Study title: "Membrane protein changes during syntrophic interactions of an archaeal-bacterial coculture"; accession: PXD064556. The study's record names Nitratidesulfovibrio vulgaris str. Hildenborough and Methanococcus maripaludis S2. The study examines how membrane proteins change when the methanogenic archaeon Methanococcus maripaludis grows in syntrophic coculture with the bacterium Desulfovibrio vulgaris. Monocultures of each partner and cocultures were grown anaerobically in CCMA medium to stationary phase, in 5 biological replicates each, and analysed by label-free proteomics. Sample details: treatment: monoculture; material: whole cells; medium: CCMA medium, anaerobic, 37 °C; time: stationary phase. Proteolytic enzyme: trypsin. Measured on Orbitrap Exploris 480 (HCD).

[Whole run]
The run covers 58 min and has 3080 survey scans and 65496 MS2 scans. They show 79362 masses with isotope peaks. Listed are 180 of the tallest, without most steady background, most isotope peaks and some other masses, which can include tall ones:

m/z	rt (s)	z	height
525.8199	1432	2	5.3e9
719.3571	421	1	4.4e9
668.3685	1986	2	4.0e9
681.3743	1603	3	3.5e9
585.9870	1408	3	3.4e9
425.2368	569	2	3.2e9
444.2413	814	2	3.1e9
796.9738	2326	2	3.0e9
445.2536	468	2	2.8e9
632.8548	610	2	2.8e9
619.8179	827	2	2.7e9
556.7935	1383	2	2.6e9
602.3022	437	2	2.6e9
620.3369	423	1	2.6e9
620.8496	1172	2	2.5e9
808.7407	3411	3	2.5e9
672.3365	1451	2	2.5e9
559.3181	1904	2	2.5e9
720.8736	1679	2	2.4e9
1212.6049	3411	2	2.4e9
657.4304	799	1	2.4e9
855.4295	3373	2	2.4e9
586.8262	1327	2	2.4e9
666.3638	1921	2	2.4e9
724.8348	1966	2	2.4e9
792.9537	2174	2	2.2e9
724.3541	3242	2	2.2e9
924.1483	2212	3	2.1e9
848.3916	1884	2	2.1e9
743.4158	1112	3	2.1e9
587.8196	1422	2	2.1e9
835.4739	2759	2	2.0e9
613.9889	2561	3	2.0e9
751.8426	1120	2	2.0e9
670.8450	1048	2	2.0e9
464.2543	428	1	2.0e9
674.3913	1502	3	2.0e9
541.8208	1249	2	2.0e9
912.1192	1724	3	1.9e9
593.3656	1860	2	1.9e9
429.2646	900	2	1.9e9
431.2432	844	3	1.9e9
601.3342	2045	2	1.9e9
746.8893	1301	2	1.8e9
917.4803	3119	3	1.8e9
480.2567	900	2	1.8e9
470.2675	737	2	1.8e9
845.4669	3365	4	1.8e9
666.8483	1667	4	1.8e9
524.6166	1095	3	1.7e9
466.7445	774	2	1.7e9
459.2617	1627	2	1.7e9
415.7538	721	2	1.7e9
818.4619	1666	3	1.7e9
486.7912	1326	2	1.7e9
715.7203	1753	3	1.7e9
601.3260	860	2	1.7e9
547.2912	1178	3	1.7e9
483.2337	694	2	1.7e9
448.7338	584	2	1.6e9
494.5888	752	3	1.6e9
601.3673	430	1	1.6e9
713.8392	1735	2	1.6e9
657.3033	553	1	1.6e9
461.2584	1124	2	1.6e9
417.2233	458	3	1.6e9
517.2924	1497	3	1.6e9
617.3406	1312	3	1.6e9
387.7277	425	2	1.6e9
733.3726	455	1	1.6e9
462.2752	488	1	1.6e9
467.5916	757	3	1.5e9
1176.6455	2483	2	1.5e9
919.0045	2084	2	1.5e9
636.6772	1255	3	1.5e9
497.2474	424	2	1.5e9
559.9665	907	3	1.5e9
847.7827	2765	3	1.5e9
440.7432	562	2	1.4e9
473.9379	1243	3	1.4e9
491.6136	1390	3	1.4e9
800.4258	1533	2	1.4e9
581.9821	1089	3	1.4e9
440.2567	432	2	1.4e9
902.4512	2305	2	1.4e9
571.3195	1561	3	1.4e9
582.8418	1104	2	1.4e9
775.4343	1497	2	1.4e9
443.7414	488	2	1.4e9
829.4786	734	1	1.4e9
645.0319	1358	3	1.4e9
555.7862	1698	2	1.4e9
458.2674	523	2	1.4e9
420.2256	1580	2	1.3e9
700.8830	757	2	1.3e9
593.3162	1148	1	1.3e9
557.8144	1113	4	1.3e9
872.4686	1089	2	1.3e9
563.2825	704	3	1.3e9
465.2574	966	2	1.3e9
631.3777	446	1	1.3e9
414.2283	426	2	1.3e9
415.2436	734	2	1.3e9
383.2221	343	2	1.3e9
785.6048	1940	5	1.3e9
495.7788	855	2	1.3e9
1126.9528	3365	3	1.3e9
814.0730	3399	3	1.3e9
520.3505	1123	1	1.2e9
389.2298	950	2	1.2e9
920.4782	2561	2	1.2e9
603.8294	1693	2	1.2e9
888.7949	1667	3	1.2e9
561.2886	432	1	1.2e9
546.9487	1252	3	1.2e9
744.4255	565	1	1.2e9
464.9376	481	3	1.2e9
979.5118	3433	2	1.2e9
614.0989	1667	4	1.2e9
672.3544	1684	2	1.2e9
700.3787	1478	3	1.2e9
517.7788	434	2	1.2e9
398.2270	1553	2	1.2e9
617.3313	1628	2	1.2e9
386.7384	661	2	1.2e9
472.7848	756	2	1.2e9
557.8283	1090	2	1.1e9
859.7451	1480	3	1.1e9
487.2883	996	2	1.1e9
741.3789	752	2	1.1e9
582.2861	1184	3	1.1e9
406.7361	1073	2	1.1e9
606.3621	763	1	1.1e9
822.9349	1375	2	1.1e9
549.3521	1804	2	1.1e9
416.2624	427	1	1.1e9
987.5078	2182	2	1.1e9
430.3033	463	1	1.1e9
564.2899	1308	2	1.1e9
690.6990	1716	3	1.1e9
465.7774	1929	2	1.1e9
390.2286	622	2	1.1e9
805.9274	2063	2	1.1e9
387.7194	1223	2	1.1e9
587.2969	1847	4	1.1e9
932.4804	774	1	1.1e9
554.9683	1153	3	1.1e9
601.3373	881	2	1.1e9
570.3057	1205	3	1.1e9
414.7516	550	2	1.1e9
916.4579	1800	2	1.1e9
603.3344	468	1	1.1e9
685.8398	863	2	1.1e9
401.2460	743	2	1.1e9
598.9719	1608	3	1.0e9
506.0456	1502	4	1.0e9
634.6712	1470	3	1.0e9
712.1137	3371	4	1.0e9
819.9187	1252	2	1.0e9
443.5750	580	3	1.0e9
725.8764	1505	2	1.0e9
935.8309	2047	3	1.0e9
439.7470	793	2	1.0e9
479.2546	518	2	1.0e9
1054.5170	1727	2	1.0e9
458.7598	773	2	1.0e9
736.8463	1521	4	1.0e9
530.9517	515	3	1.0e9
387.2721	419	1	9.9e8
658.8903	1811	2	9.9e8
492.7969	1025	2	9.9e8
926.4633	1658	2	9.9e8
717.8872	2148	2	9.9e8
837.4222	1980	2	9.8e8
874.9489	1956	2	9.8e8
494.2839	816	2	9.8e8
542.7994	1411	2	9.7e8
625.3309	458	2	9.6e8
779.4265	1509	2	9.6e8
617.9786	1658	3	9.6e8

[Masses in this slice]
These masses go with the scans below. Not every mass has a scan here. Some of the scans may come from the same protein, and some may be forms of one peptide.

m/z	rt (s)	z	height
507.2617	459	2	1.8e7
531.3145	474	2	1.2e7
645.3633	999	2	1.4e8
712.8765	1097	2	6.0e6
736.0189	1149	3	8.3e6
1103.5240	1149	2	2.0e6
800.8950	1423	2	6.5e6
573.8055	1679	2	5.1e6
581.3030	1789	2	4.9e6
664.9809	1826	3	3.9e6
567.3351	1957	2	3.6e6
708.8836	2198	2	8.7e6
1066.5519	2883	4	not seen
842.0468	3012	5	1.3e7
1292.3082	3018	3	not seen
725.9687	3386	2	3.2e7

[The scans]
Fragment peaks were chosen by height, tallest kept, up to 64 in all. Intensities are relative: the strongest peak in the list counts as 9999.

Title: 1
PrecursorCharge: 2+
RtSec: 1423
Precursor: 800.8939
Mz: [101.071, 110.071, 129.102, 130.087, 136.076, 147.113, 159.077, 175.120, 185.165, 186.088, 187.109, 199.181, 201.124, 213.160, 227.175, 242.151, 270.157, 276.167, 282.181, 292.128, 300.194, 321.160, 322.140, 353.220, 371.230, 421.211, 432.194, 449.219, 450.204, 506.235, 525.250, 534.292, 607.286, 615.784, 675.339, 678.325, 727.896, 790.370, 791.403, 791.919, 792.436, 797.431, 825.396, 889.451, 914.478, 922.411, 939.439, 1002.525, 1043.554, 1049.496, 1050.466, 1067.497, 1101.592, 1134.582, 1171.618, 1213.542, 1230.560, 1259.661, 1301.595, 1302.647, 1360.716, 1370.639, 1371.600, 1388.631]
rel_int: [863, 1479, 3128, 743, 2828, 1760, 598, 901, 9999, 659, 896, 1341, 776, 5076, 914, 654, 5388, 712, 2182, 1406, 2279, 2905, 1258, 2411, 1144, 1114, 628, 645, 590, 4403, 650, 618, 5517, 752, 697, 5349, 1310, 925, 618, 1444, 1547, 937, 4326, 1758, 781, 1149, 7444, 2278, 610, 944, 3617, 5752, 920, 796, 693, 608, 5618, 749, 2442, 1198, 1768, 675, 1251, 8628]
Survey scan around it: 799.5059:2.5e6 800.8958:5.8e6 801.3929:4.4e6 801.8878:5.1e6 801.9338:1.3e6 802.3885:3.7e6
Peptide candidates: no peptide assigned
Some peaks fit a peptide that may have been co-isolated: IQTGTVIVDGNIDTR (2+), giving y1 = 175.120; b2 = 242.151; y2 = 276.167; y6 = 675.339; y7 = 790.370; y9 = 1002.525; y10 = 1101.592; y12 = 1259.661

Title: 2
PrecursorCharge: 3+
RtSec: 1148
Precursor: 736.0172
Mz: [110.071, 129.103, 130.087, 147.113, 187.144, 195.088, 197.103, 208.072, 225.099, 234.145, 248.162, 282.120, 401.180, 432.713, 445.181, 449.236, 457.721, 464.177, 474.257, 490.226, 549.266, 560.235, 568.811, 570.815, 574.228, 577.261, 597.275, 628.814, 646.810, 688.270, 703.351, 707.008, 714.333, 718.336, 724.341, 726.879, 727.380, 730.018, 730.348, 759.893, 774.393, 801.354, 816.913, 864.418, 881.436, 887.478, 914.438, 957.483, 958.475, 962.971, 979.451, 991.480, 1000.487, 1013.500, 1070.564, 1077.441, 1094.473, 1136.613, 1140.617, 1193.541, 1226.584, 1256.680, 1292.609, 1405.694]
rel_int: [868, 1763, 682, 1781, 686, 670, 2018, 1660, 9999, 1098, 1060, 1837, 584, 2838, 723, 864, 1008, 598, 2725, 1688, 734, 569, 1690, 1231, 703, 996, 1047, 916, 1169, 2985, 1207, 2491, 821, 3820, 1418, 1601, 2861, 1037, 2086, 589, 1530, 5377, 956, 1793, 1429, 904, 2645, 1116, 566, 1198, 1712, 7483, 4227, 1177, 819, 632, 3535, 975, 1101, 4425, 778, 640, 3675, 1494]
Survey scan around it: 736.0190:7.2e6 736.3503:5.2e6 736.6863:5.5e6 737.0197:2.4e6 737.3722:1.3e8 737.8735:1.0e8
Peptide candidates:
* SHGYENIIVVDDGSRDNTSK, 0.99
Protein: Glycosyl transferase, family 2 (MMP1170, Q6LY23)
Matched peaks: Imm-H = 110.071; y1-H2O = 129.103; y1-NH3 = 130.087; y1 = 147.113; int(HG) = 195.088; a2 = 197.103; b2 = 225.099; y2 = 234.145; b3 = 282.120; b7++ = 401.180; y8++ = 432.713; b4 = 445.181; y4 = 449.236; b8++ = 457.721; int(GYEN) = 464.177; y9++ = 490.226; b5 = 574.228; y11++ = 597.275; y12++ = 646.810; b6 = 688.270; y13++ = 703.351; y19+++ = 707.008; prec-H2O+++ = 730.018; prec-NH3+++ = 730.348; y14++ = 759.893; b7 = 801.354; y15++ = 816.913; y8 = 864.418; y16++ = 881.436; b8 = 914.438; y17++ = 962.971; y9 = 979.451; y18++ = 991.480; b9 = 1013.500; y10-NH3 = 1077.441; y10 = 1094.473; y11 = 1193.541; y12 = 1292.609; y13 = 1405.694

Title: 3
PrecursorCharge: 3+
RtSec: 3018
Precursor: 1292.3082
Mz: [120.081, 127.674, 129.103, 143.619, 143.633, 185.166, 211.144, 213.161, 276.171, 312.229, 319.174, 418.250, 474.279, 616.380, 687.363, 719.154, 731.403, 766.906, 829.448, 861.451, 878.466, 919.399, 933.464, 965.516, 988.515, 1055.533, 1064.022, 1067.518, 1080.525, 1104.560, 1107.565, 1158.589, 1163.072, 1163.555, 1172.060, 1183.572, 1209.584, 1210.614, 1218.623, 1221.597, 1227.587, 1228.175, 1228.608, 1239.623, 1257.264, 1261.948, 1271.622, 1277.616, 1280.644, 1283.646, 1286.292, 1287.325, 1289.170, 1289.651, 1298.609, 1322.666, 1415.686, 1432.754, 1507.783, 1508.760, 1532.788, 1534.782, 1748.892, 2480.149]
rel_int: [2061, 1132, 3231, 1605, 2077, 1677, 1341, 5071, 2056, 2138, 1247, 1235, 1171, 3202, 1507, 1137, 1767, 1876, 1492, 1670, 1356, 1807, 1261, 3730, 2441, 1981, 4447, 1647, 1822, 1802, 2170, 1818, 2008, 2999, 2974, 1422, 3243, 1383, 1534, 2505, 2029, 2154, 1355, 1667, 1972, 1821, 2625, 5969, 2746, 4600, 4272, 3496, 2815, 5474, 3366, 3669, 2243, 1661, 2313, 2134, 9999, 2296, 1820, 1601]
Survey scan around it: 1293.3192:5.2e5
Peptide candidates:
* VIVTFDADGQHDPEDIFKVSEPILEDSFDVVVGSR, 0.90
Protein: Glycosyl transferase, family 2 (MMP1170, Q6LY23)
Matched peaks: Imm-F = 120.081; a2 = 185.166; int(PI) = 211.144; b2 = 213.161; int(FK) = 276.171; b3 = 312.229; y3 = 319.174; y6 = 616.380; y7 = 731.403; y14++ = 766.906; b8 = 861.451; y8 = 878.466; y9 = 965.516; y18++ = 988.515; b19++ = 1064.022; y10 = 1080.525; b21-H2O++ = 1163.072; b21-NH3++ = 1163.555; b21++ = 1172.060; b11 = 1183.572; y11 = 1209.584; y33+++ = 1221.597; y23-NH3++ = 1280.644; prec-H2O+++ = 1286.292; y23++ = 1289.170; b12 = 1298.609; y12 = 1322.666; y14 = 1532.788; y16 = 1748.892

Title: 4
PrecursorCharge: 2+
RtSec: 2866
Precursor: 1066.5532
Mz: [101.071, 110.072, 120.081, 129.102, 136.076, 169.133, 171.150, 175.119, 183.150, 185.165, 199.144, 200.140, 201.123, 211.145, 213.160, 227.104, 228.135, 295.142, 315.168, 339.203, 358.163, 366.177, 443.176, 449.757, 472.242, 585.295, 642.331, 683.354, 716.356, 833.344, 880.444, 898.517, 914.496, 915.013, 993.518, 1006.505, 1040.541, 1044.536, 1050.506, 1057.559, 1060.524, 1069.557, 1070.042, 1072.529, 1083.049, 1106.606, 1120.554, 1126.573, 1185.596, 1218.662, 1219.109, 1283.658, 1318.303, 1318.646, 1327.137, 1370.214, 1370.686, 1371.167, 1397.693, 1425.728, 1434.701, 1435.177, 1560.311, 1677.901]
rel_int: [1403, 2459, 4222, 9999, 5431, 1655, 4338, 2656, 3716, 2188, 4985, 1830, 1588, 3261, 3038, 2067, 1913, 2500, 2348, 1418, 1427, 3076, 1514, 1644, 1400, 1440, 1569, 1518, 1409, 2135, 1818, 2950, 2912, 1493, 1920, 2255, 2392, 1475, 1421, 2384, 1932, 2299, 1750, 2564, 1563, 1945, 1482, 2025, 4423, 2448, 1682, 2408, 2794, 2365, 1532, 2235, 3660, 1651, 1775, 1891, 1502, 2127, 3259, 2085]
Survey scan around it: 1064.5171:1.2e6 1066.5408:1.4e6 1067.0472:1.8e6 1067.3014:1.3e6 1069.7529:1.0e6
Peptide candidates: no confident match

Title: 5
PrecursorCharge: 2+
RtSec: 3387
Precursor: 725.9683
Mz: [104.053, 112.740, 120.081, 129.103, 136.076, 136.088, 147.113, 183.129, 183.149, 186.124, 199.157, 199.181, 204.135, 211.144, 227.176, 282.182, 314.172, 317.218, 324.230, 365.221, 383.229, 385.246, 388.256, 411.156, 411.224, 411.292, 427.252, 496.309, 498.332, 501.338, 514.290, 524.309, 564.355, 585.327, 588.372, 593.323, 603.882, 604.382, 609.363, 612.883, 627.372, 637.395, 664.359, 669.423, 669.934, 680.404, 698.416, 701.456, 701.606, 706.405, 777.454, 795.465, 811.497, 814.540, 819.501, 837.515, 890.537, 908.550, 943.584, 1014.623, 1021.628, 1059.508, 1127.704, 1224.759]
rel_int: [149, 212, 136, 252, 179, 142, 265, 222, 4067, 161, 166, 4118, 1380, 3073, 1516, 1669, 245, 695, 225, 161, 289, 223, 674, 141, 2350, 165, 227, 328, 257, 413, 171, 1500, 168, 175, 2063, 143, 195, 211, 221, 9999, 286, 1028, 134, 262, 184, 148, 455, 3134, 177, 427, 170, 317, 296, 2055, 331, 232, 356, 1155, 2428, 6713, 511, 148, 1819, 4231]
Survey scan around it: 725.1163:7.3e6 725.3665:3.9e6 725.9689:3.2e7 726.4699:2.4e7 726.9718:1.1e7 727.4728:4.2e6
Peptide candidates:
* IIPLAEIISLAIGK, 0.99
Protein: PHP domain protein (MMP0095, Q6M123)
Matched peaks: y1-H2O = 129.103; y1 = 147.113; int(IP-CO) = 183.149; y2-H2O = 186.124; a2 = 199.181; y2 = 204.135; int(IP) = 211.144; b2 = 227.176; int(PLA) = 282.182; int(LAE) = 314.172; y3 = 317.218; b3 = 324.230; int(ISLA) = 385.246; y4 = 388.256; int(PLAE) = 411.224; y5 = 501.338; int(PLAEI) = 524.309; y11++ = 564.355; y6 = 588.372; y12-H2O++ = 603.882; y12-H2O++ isotope = 604.382; y12++ = 612.883; b6 = 637.395; y13++ = 669.423; y7 = 701.456; y8 = 814.540; y9 = 943.584; y10 = 1014.623; y11 = 1127.704; y12 = 1224.759

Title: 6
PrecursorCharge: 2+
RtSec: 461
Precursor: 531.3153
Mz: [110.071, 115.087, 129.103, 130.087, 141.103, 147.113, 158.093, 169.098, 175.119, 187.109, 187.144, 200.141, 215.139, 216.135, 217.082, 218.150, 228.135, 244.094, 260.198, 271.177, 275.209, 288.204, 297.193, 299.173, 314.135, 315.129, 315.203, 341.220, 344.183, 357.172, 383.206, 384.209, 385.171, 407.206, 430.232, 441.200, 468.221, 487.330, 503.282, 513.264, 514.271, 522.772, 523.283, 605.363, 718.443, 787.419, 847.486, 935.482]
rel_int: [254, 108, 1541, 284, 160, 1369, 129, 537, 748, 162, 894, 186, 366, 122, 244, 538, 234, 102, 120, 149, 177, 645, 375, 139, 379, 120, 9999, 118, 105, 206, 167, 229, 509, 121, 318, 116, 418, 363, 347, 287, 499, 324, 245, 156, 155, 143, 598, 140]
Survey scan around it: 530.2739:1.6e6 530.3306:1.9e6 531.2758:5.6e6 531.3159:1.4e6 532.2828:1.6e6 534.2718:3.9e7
Peptide candidates:
* TLELSKDKK, 0.99
Protein: PHP domain protein (MMP0095, Q6M123)
Matched peaks: y1-H2O = 129.103; y1-NH3 = 130.087; y1 = 147.113; a2 = 187.144; b2 = 215.139; y2 = 275.209; b3 = 344.183; y5 = 605.363; y6 = 718.443; b7 = 787.419; y7 = 847.486

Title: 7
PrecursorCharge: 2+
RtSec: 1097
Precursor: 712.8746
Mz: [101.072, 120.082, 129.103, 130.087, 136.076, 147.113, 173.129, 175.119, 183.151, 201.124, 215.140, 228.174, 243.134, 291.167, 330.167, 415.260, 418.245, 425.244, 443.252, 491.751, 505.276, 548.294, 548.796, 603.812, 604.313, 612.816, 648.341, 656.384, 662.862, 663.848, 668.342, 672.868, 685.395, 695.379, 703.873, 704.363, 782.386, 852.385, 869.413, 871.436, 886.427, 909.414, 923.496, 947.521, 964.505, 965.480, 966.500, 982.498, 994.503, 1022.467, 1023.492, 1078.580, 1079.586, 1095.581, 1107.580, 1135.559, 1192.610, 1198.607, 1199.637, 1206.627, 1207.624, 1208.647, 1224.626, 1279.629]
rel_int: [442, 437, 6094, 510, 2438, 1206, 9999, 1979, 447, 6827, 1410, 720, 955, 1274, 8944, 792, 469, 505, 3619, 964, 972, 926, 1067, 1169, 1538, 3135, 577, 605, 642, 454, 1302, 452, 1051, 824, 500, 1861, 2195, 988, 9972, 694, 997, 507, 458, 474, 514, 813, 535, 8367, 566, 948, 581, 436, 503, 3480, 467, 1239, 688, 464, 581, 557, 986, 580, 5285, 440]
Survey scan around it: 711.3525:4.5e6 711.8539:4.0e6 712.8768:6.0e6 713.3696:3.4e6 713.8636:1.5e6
Peptide candidates:
* TVEIISNYSKDR, 0.99
Protein: Precorrin-3B C17-methyltransferase (cbiH, Q6LYN7)
Matched peaks: Imm-Y = 136.076; a2 = 173.129; y1 = 175.119; b2 = 201.124; int(EI-CO) = 215.140; int(EI) = 243.134; b3 = 330.167; y3 = 418.245; b4-H2O = 425.244; b4 = 443.252; y8++ = 491.751; y4 = 505.276; y9++ = 548.294; y9++ isotope = 548.796; y10-H2O++ = 603.812; y10-H2O++ isotope = 604.313; y10++ = 612.816; y5 = 668.342; prec-H2O++ = 703.873; prec-NH3++ = 704.363; y6 = 782.386; y7-NH3 = 852.385; y7 = 869.413; y8-NH3 = 965.480; y8 = 982.498; y9 = 1095.581; y10 = 1224.626

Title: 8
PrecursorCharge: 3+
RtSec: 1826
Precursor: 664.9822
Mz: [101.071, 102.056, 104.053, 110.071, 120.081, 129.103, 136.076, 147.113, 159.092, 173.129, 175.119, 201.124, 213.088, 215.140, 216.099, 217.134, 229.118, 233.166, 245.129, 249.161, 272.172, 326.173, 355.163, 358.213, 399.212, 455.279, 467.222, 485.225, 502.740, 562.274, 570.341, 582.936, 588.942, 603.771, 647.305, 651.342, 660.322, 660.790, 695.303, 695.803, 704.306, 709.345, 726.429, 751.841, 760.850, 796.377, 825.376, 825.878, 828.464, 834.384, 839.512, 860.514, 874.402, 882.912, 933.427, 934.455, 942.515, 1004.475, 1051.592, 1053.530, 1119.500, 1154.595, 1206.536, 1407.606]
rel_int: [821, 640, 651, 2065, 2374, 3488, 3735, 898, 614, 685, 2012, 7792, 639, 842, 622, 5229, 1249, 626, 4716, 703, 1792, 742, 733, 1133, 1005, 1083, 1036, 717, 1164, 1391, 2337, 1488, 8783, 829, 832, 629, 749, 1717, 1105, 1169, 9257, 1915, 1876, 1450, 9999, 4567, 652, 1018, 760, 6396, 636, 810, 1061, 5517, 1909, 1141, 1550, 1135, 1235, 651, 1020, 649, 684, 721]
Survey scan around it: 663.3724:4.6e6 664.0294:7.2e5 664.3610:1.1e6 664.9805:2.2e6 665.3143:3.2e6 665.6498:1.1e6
Peptide candidates:
* DLPFLSNSDAHSFYSHR, 0.99
Protein: PHP domain protein (MMP0095, Q6M123)
Matched peaks: Imm-H = 110.071; Imm-F = 120.081; Imm-Y = 136.076; y1 = 175.119; a2 = 201.124; int(PF-CO) = 217.134; b2 = 229.118; int(PF) = 245.129; b3 = 326.173; int(LPF) = 358.213; y3 = 399.212; y7++ = 467.222; y8++ = 502.740; y4 = 562.274; y15+++ = 588.942; y10++ = 603.771; y11++ = 660.790; y12-H2O++ = 695.303; y12-NH3++ = 695.803; y12++ = 704.306; y5 = 709.345; y13-H2O++ = 751.841; y13++ = 760.850; y6 = 796.377; y14-H2O++ = 825.376; y14-NH3++ = 825.878; y14++ = 834.384; y15-NH3++ = 874.402; y15++ = 882.912; y7 = 933.427; y8 = 1004.475; y9 = 1119.500; y10 = 1206.536; y12 = 1407.606
Probably co-isolated: RQGIPLYNPDIGVPLGQR (3+), giving y5 = 570.341; y7 = 726.429; y8 = 839.512; b8 = 942.515; y10 = 1051.592; b10 = 1154.595

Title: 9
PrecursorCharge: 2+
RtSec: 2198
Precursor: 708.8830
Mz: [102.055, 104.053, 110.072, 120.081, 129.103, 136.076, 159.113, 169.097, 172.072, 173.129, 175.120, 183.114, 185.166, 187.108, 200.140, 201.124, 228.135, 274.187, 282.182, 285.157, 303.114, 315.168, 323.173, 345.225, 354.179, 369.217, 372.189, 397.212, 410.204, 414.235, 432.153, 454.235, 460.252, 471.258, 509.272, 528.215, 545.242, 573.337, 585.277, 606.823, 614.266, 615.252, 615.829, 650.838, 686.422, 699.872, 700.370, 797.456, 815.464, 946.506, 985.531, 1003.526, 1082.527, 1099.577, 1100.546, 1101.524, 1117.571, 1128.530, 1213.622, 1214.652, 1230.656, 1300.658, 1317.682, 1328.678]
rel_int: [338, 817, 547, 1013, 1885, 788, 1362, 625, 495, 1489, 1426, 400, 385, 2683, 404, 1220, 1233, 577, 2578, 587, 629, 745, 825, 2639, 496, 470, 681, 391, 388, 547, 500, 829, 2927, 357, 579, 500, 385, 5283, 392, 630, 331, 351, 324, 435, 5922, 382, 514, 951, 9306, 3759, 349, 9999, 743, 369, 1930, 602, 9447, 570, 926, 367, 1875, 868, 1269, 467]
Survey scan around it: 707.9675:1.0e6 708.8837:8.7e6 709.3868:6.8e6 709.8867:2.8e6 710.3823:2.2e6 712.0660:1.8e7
Peptide candidates:
* VSLNGMEIIDAVR, 0.99
Protein: PHP domain protein (MMP0095, Q6M123)
Matched peaks: Imm-E = 102.055; Imm-M = 104.053; a2 = 159.113; b2-H2O = 169.097; int(NG) = 172.072; int(SL-CO) = 173.129; y1 = 175.120; int(SL-H2O) = 183.114; b2 = 187.108; int(LN-CO) = 200.140; int(SL) = 201.124; int(LN) = 228.135; y2 = 274.187; b3-H2O = 282.182; int(LNG) = 285.157; int(NGM) = 303.114; int(SLN) = 315.168; y3 = 345.225; int(SLNG) = 372.189; b4-NH3 = 397.212; b4 = 414.235; int(NGME) = 432.153; b5-NH3 = 454.235; y4 = 460.252; b5 = 471.258; y5 = 573.337; b6-NH3 = 585.277; y11-H2O++ = 606.823; y11++ = 615.829; y12-NH3++ = 650.838; y6 = 686.422; prec-H2O++ = 699.872; prec-NH3++ = 700.370; y7-H2O = 797.456; y7 = 815.464; y8 = 946.506; y9 = 1003.526; y10-NH3 = 1100.546; y10 = 1117.571; y11-NH3 = 1213.622; y11 = 1230.656; y12-NH3 = 1300.658; y12 = 1317.682

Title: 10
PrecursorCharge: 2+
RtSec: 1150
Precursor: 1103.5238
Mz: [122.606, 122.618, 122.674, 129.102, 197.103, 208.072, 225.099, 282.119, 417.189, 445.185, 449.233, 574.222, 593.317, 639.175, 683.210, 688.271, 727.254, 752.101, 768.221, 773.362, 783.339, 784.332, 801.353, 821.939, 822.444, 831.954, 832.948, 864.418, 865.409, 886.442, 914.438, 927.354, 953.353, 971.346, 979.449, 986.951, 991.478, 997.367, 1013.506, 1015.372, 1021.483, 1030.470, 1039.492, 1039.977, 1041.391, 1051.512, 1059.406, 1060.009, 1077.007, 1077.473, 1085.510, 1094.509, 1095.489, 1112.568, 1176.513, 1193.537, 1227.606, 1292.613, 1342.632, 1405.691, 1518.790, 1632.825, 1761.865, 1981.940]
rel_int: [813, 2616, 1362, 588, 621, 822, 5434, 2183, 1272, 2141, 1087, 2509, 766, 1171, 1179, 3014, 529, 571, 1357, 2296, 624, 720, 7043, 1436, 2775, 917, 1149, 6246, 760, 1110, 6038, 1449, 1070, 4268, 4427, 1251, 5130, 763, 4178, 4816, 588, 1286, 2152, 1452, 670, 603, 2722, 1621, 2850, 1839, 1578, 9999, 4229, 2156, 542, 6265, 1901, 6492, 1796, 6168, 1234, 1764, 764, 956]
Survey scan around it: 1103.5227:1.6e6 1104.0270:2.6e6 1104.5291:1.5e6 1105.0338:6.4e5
The same neutral mass as scan 2, in a different charge state and at about the same time. The peaks in common include that scan's b9, y4, y8, y9, y11, y12, y13 and y18++.
Peptide candidates:
* SHGYENIIVVDDGSRDNTSK, 0.99
Protein: Glycosyl transferase, family 2 (MMP1170, Q6LY23)
Matched peaks: y1-H2O = 129.102; a2 = 197.103; b2 = 225.099; b3 = 282.119; a4 = 417.189; b4 = 445.185; y4 = 449.233; b5 = 574.222; b6 = 688.271; a7 = 773.362; b7-H2O = 783.339; b7-NH3 = 784.332; b7 = 801.353; y8 = 864.418; a8 = 886.442; b8 = 914.438; y9 = 979.449; b18++ = 986.951; y18++ = 991.478; b9 = 1013.506; b19++ = 1030.470; y19++ = 1060.009; prec-H2O++ = 1094.509; b10 = 1112.568; y11-NH3 = 1176.513; y11 = 1193.537; b11 = 1227.606; y12 = 1292.613; b12 = 1342.632; y13 = 1405.691; y14 = 1518.790; y15 = 1632.825; y16 = 1761.865; y18 = 1981.940

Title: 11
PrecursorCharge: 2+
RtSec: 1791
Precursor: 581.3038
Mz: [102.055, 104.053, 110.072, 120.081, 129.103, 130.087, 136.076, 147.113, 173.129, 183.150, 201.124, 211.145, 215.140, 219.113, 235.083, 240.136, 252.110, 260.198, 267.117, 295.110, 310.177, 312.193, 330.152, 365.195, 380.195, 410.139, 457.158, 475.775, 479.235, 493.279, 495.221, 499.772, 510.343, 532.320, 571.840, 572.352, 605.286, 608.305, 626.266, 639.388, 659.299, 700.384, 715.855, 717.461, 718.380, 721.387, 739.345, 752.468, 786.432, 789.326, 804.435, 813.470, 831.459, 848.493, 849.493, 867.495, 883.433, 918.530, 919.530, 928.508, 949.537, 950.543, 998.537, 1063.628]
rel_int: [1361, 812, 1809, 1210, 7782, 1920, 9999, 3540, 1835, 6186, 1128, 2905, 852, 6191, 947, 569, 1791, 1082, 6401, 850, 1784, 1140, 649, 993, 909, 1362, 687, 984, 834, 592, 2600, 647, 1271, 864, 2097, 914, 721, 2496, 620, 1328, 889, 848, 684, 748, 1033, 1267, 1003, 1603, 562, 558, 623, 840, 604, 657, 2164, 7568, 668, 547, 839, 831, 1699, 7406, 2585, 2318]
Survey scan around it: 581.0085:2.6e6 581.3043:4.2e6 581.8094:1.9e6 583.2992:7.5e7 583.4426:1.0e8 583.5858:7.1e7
Peptide candidates:
* YMDIEHILK, 0.99
Protein: PHP domain protein (MMP0095, Q6M123)
Matched peaks: Imm-E = 102.055; Imm-M = 104.053; Imm-H = 110.072; y1-H2O = 129.103; y1-NH3 = 130.087; Imm-Y = 136.076; y1 = 147.113; y2 = 260.198; a2 = 267.117; b2 = 295.110; int(IEH) = 380.195; b3 = 410.139; int(IEHI) = 493.279; int(DIEH) = 495.221; y8++ = 499.772; y4 = 510.343; y5 = 639.388; y6 = 752.468; b6 = 789.326; y7-H2O = 849.493; y7 = 867.495; y8 = 998.537

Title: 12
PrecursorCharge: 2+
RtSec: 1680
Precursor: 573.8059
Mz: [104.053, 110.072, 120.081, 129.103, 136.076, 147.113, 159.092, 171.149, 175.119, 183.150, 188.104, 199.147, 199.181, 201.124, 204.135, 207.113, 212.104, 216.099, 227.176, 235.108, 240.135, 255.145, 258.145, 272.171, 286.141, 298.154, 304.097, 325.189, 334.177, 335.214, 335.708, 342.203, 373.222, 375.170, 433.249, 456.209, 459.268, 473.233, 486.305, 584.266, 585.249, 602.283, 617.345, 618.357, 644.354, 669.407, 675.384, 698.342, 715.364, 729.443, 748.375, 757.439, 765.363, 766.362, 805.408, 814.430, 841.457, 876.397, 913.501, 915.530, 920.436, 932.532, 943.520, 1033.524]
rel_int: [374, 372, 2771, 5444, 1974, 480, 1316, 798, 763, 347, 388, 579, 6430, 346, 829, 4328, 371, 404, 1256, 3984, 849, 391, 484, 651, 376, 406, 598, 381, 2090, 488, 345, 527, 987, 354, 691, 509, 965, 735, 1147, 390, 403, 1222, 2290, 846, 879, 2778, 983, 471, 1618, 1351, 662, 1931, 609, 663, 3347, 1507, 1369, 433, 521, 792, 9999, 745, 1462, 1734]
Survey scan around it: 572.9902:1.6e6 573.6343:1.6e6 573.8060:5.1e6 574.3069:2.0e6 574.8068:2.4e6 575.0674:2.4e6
Peptide candidates:
* IIDGMMITPR, 0.99
Protein: Precorrin-3B C17-methyltransferase (cbiH, Q6LYN7)
Matched peaks: Imm-M = 104.053; y1 = 175.119; a2 = 199.181; b2 = 227.176; y2-NH3 = 255.145; y2 = 272.171; int(IDG) = 286.141; int(DGM) = 304.097; b3 = 342.203; y3 = 373.222; y4 = 486.305; y5 = 617.345; y7 = 805.408; y8 = 920.436; y9 = 1033.524

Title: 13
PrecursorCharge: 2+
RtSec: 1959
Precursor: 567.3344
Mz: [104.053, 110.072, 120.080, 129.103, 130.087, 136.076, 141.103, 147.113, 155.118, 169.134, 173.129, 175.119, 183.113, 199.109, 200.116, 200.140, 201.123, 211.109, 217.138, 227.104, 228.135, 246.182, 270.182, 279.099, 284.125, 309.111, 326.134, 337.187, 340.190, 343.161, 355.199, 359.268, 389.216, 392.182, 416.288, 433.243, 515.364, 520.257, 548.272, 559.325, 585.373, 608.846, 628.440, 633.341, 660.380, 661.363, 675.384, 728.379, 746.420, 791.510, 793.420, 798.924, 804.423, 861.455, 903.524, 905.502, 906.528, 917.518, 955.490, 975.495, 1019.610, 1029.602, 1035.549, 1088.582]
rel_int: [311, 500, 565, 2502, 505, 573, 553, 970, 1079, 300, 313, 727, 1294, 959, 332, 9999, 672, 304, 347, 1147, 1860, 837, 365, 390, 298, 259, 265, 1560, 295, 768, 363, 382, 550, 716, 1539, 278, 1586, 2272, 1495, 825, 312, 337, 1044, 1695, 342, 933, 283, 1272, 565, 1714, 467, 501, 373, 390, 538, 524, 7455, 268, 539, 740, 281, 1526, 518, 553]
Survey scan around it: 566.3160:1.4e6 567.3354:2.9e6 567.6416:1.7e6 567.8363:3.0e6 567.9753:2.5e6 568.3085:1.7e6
Peptide candidates:
* NIDYIVGIVK, 0.99
Protein: Precorrin-3B C17-methyltransferase (cbiH, Q6LYN7)
Matched peaks: y1-H2O = 129.103; y1-NH3 = 130.087; Imm-Y = 136.076; y1 = 147.113; a2 = 200.140; b2-NH3 = 211.109; b2 = 228.135; y2 = 246.182; int(IVG) = 270.182; int(DY) = 279.099; b3-NH3 = 326.134; b3 = 343.161; y3 = 359.268; int(IDY) = 392.182; y4 = 416.288; int(YIVG) = 433.243; y5 = 515.364; y6 = 628.440; y7 = 791.510; y8 = 906.528; y9 = 1019.610

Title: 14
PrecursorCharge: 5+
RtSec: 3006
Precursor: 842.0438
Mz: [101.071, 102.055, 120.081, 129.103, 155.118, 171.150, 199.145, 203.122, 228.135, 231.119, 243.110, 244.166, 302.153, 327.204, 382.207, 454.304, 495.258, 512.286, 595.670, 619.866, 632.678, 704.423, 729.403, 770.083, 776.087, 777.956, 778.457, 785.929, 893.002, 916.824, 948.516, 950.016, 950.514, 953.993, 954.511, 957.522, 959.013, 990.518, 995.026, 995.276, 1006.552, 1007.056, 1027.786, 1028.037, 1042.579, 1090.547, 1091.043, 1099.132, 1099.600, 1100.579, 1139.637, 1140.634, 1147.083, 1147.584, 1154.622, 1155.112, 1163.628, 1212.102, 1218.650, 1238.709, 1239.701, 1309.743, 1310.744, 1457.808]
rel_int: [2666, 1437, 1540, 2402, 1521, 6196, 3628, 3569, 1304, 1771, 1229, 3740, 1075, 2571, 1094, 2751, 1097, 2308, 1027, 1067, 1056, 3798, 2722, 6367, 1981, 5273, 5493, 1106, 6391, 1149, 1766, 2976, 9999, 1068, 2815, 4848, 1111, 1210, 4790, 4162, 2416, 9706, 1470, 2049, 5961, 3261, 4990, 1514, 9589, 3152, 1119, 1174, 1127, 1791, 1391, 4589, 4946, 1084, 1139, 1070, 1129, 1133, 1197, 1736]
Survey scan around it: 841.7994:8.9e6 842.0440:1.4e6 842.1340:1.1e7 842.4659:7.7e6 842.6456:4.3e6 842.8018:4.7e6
Peptide candidates: no confident match

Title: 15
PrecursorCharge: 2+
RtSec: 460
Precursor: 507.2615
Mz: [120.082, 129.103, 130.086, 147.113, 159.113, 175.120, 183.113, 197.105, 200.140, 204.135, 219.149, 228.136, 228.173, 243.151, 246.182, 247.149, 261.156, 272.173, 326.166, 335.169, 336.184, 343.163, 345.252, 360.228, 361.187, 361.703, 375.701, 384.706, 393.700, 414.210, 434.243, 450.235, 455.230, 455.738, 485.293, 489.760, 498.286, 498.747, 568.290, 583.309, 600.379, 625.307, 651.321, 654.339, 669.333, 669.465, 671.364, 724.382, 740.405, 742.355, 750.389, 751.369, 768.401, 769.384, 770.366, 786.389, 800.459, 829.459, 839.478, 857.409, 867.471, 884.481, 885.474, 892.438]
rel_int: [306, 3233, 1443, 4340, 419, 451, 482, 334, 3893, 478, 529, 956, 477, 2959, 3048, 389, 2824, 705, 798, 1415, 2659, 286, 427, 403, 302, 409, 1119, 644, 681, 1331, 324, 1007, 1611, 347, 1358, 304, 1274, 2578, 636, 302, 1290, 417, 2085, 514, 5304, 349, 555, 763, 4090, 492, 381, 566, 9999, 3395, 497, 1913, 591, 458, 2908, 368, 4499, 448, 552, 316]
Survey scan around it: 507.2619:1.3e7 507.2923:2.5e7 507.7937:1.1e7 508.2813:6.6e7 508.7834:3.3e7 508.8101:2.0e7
Peptide candidates:
* NIDADGRPR, 0.99
Protein: PHP domain protein (MMP0095, Q6M123)
Matched peaks: y1 = 175.120; a2 = 200.140; b2 = 228.136; y4++ = 243.151; y2 = 272.173; y6++ = 336.184; b3 = 343.163; y7++ = 393.700; y8++ = 450.235; y4 = 485.293; prec-NH3++ = 498.747; y5-NH3 = 583.309; y6-NH3 = 654.339; y6 = 671.364; b7 = 742.355; y7 = 786.389
Probably co-isolated: GRAEPGTVVK (2+), giving y1 = 147.113; y2 = 246.182; y3 = 345.252; b4 = 414.210; b6 = 568.290; b7 = 669.333; b8 = 768.401; y8 = 800.459; b9 = 867.471

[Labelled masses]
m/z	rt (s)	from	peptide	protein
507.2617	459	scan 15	NIDADGRPR	PHP domain protein (Q6M123)
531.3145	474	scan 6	TLELSKDKK	PHP domain protein (Q6M123)
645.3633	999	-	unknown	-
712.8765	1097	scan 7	TVEIISNYSKDR	cbiH
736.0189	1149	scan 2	SHGYENIIVVDDGSRDNTSK	Glycosyl transferase, family 2 (Q6LY23)
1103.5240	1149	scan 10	SHGYENIIVVDDGSRDNTSK	Glycosyl transferase, family 2 (Q6LY23)
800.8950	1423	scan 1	unknown	-
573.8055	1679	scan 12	IIDGMMITPR	cbiH
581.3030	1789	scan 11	YMDIEHILK	PHP domain protein (Q6M123)
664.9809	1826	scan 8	DLPFLSNSDAHSFYSHR	PHP domain protein (Q6M123)
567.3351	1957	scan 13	NIDYIVGIVK	cbiH
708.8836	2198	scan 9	VSLNGMEIIDAVR	PHP domain protein (Q6M123)
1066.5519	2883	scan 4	unknown	-
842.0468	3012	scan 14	unknown	-
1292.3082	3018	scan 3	VIVTFDADGQHDPEDIFKVSEPILEDSFDVVVGSR	Glycosyl transferase, family 2 (Q6LY23)
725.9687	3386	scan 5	IIPLAEIISLAIGK	PHP domain protein (Q6M123)

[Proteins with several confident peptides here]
- Scans 2, 3 and 10: 2 peptides of Glycosyl transferase, family 2 (MMP1170, Q6LY23). These scans cover residues 28-47 and 83-117 of its 230 residues.
- Scans 5, 6, 8, 9, 11 and 15: 6 peptides of PHP domain protein (MMP0095, Q6M123). These scans cover residues 20-28, 97-118, 173-189, 273-281 and 294-307 of its 394 residues.
- Scans 7, 12 and 13: 3 peptides of Precorrin-3B C17-methyltransferase (cbiH, Q6LYN7). These scans cover residues 170-191 and 234-243 of its 250 residues.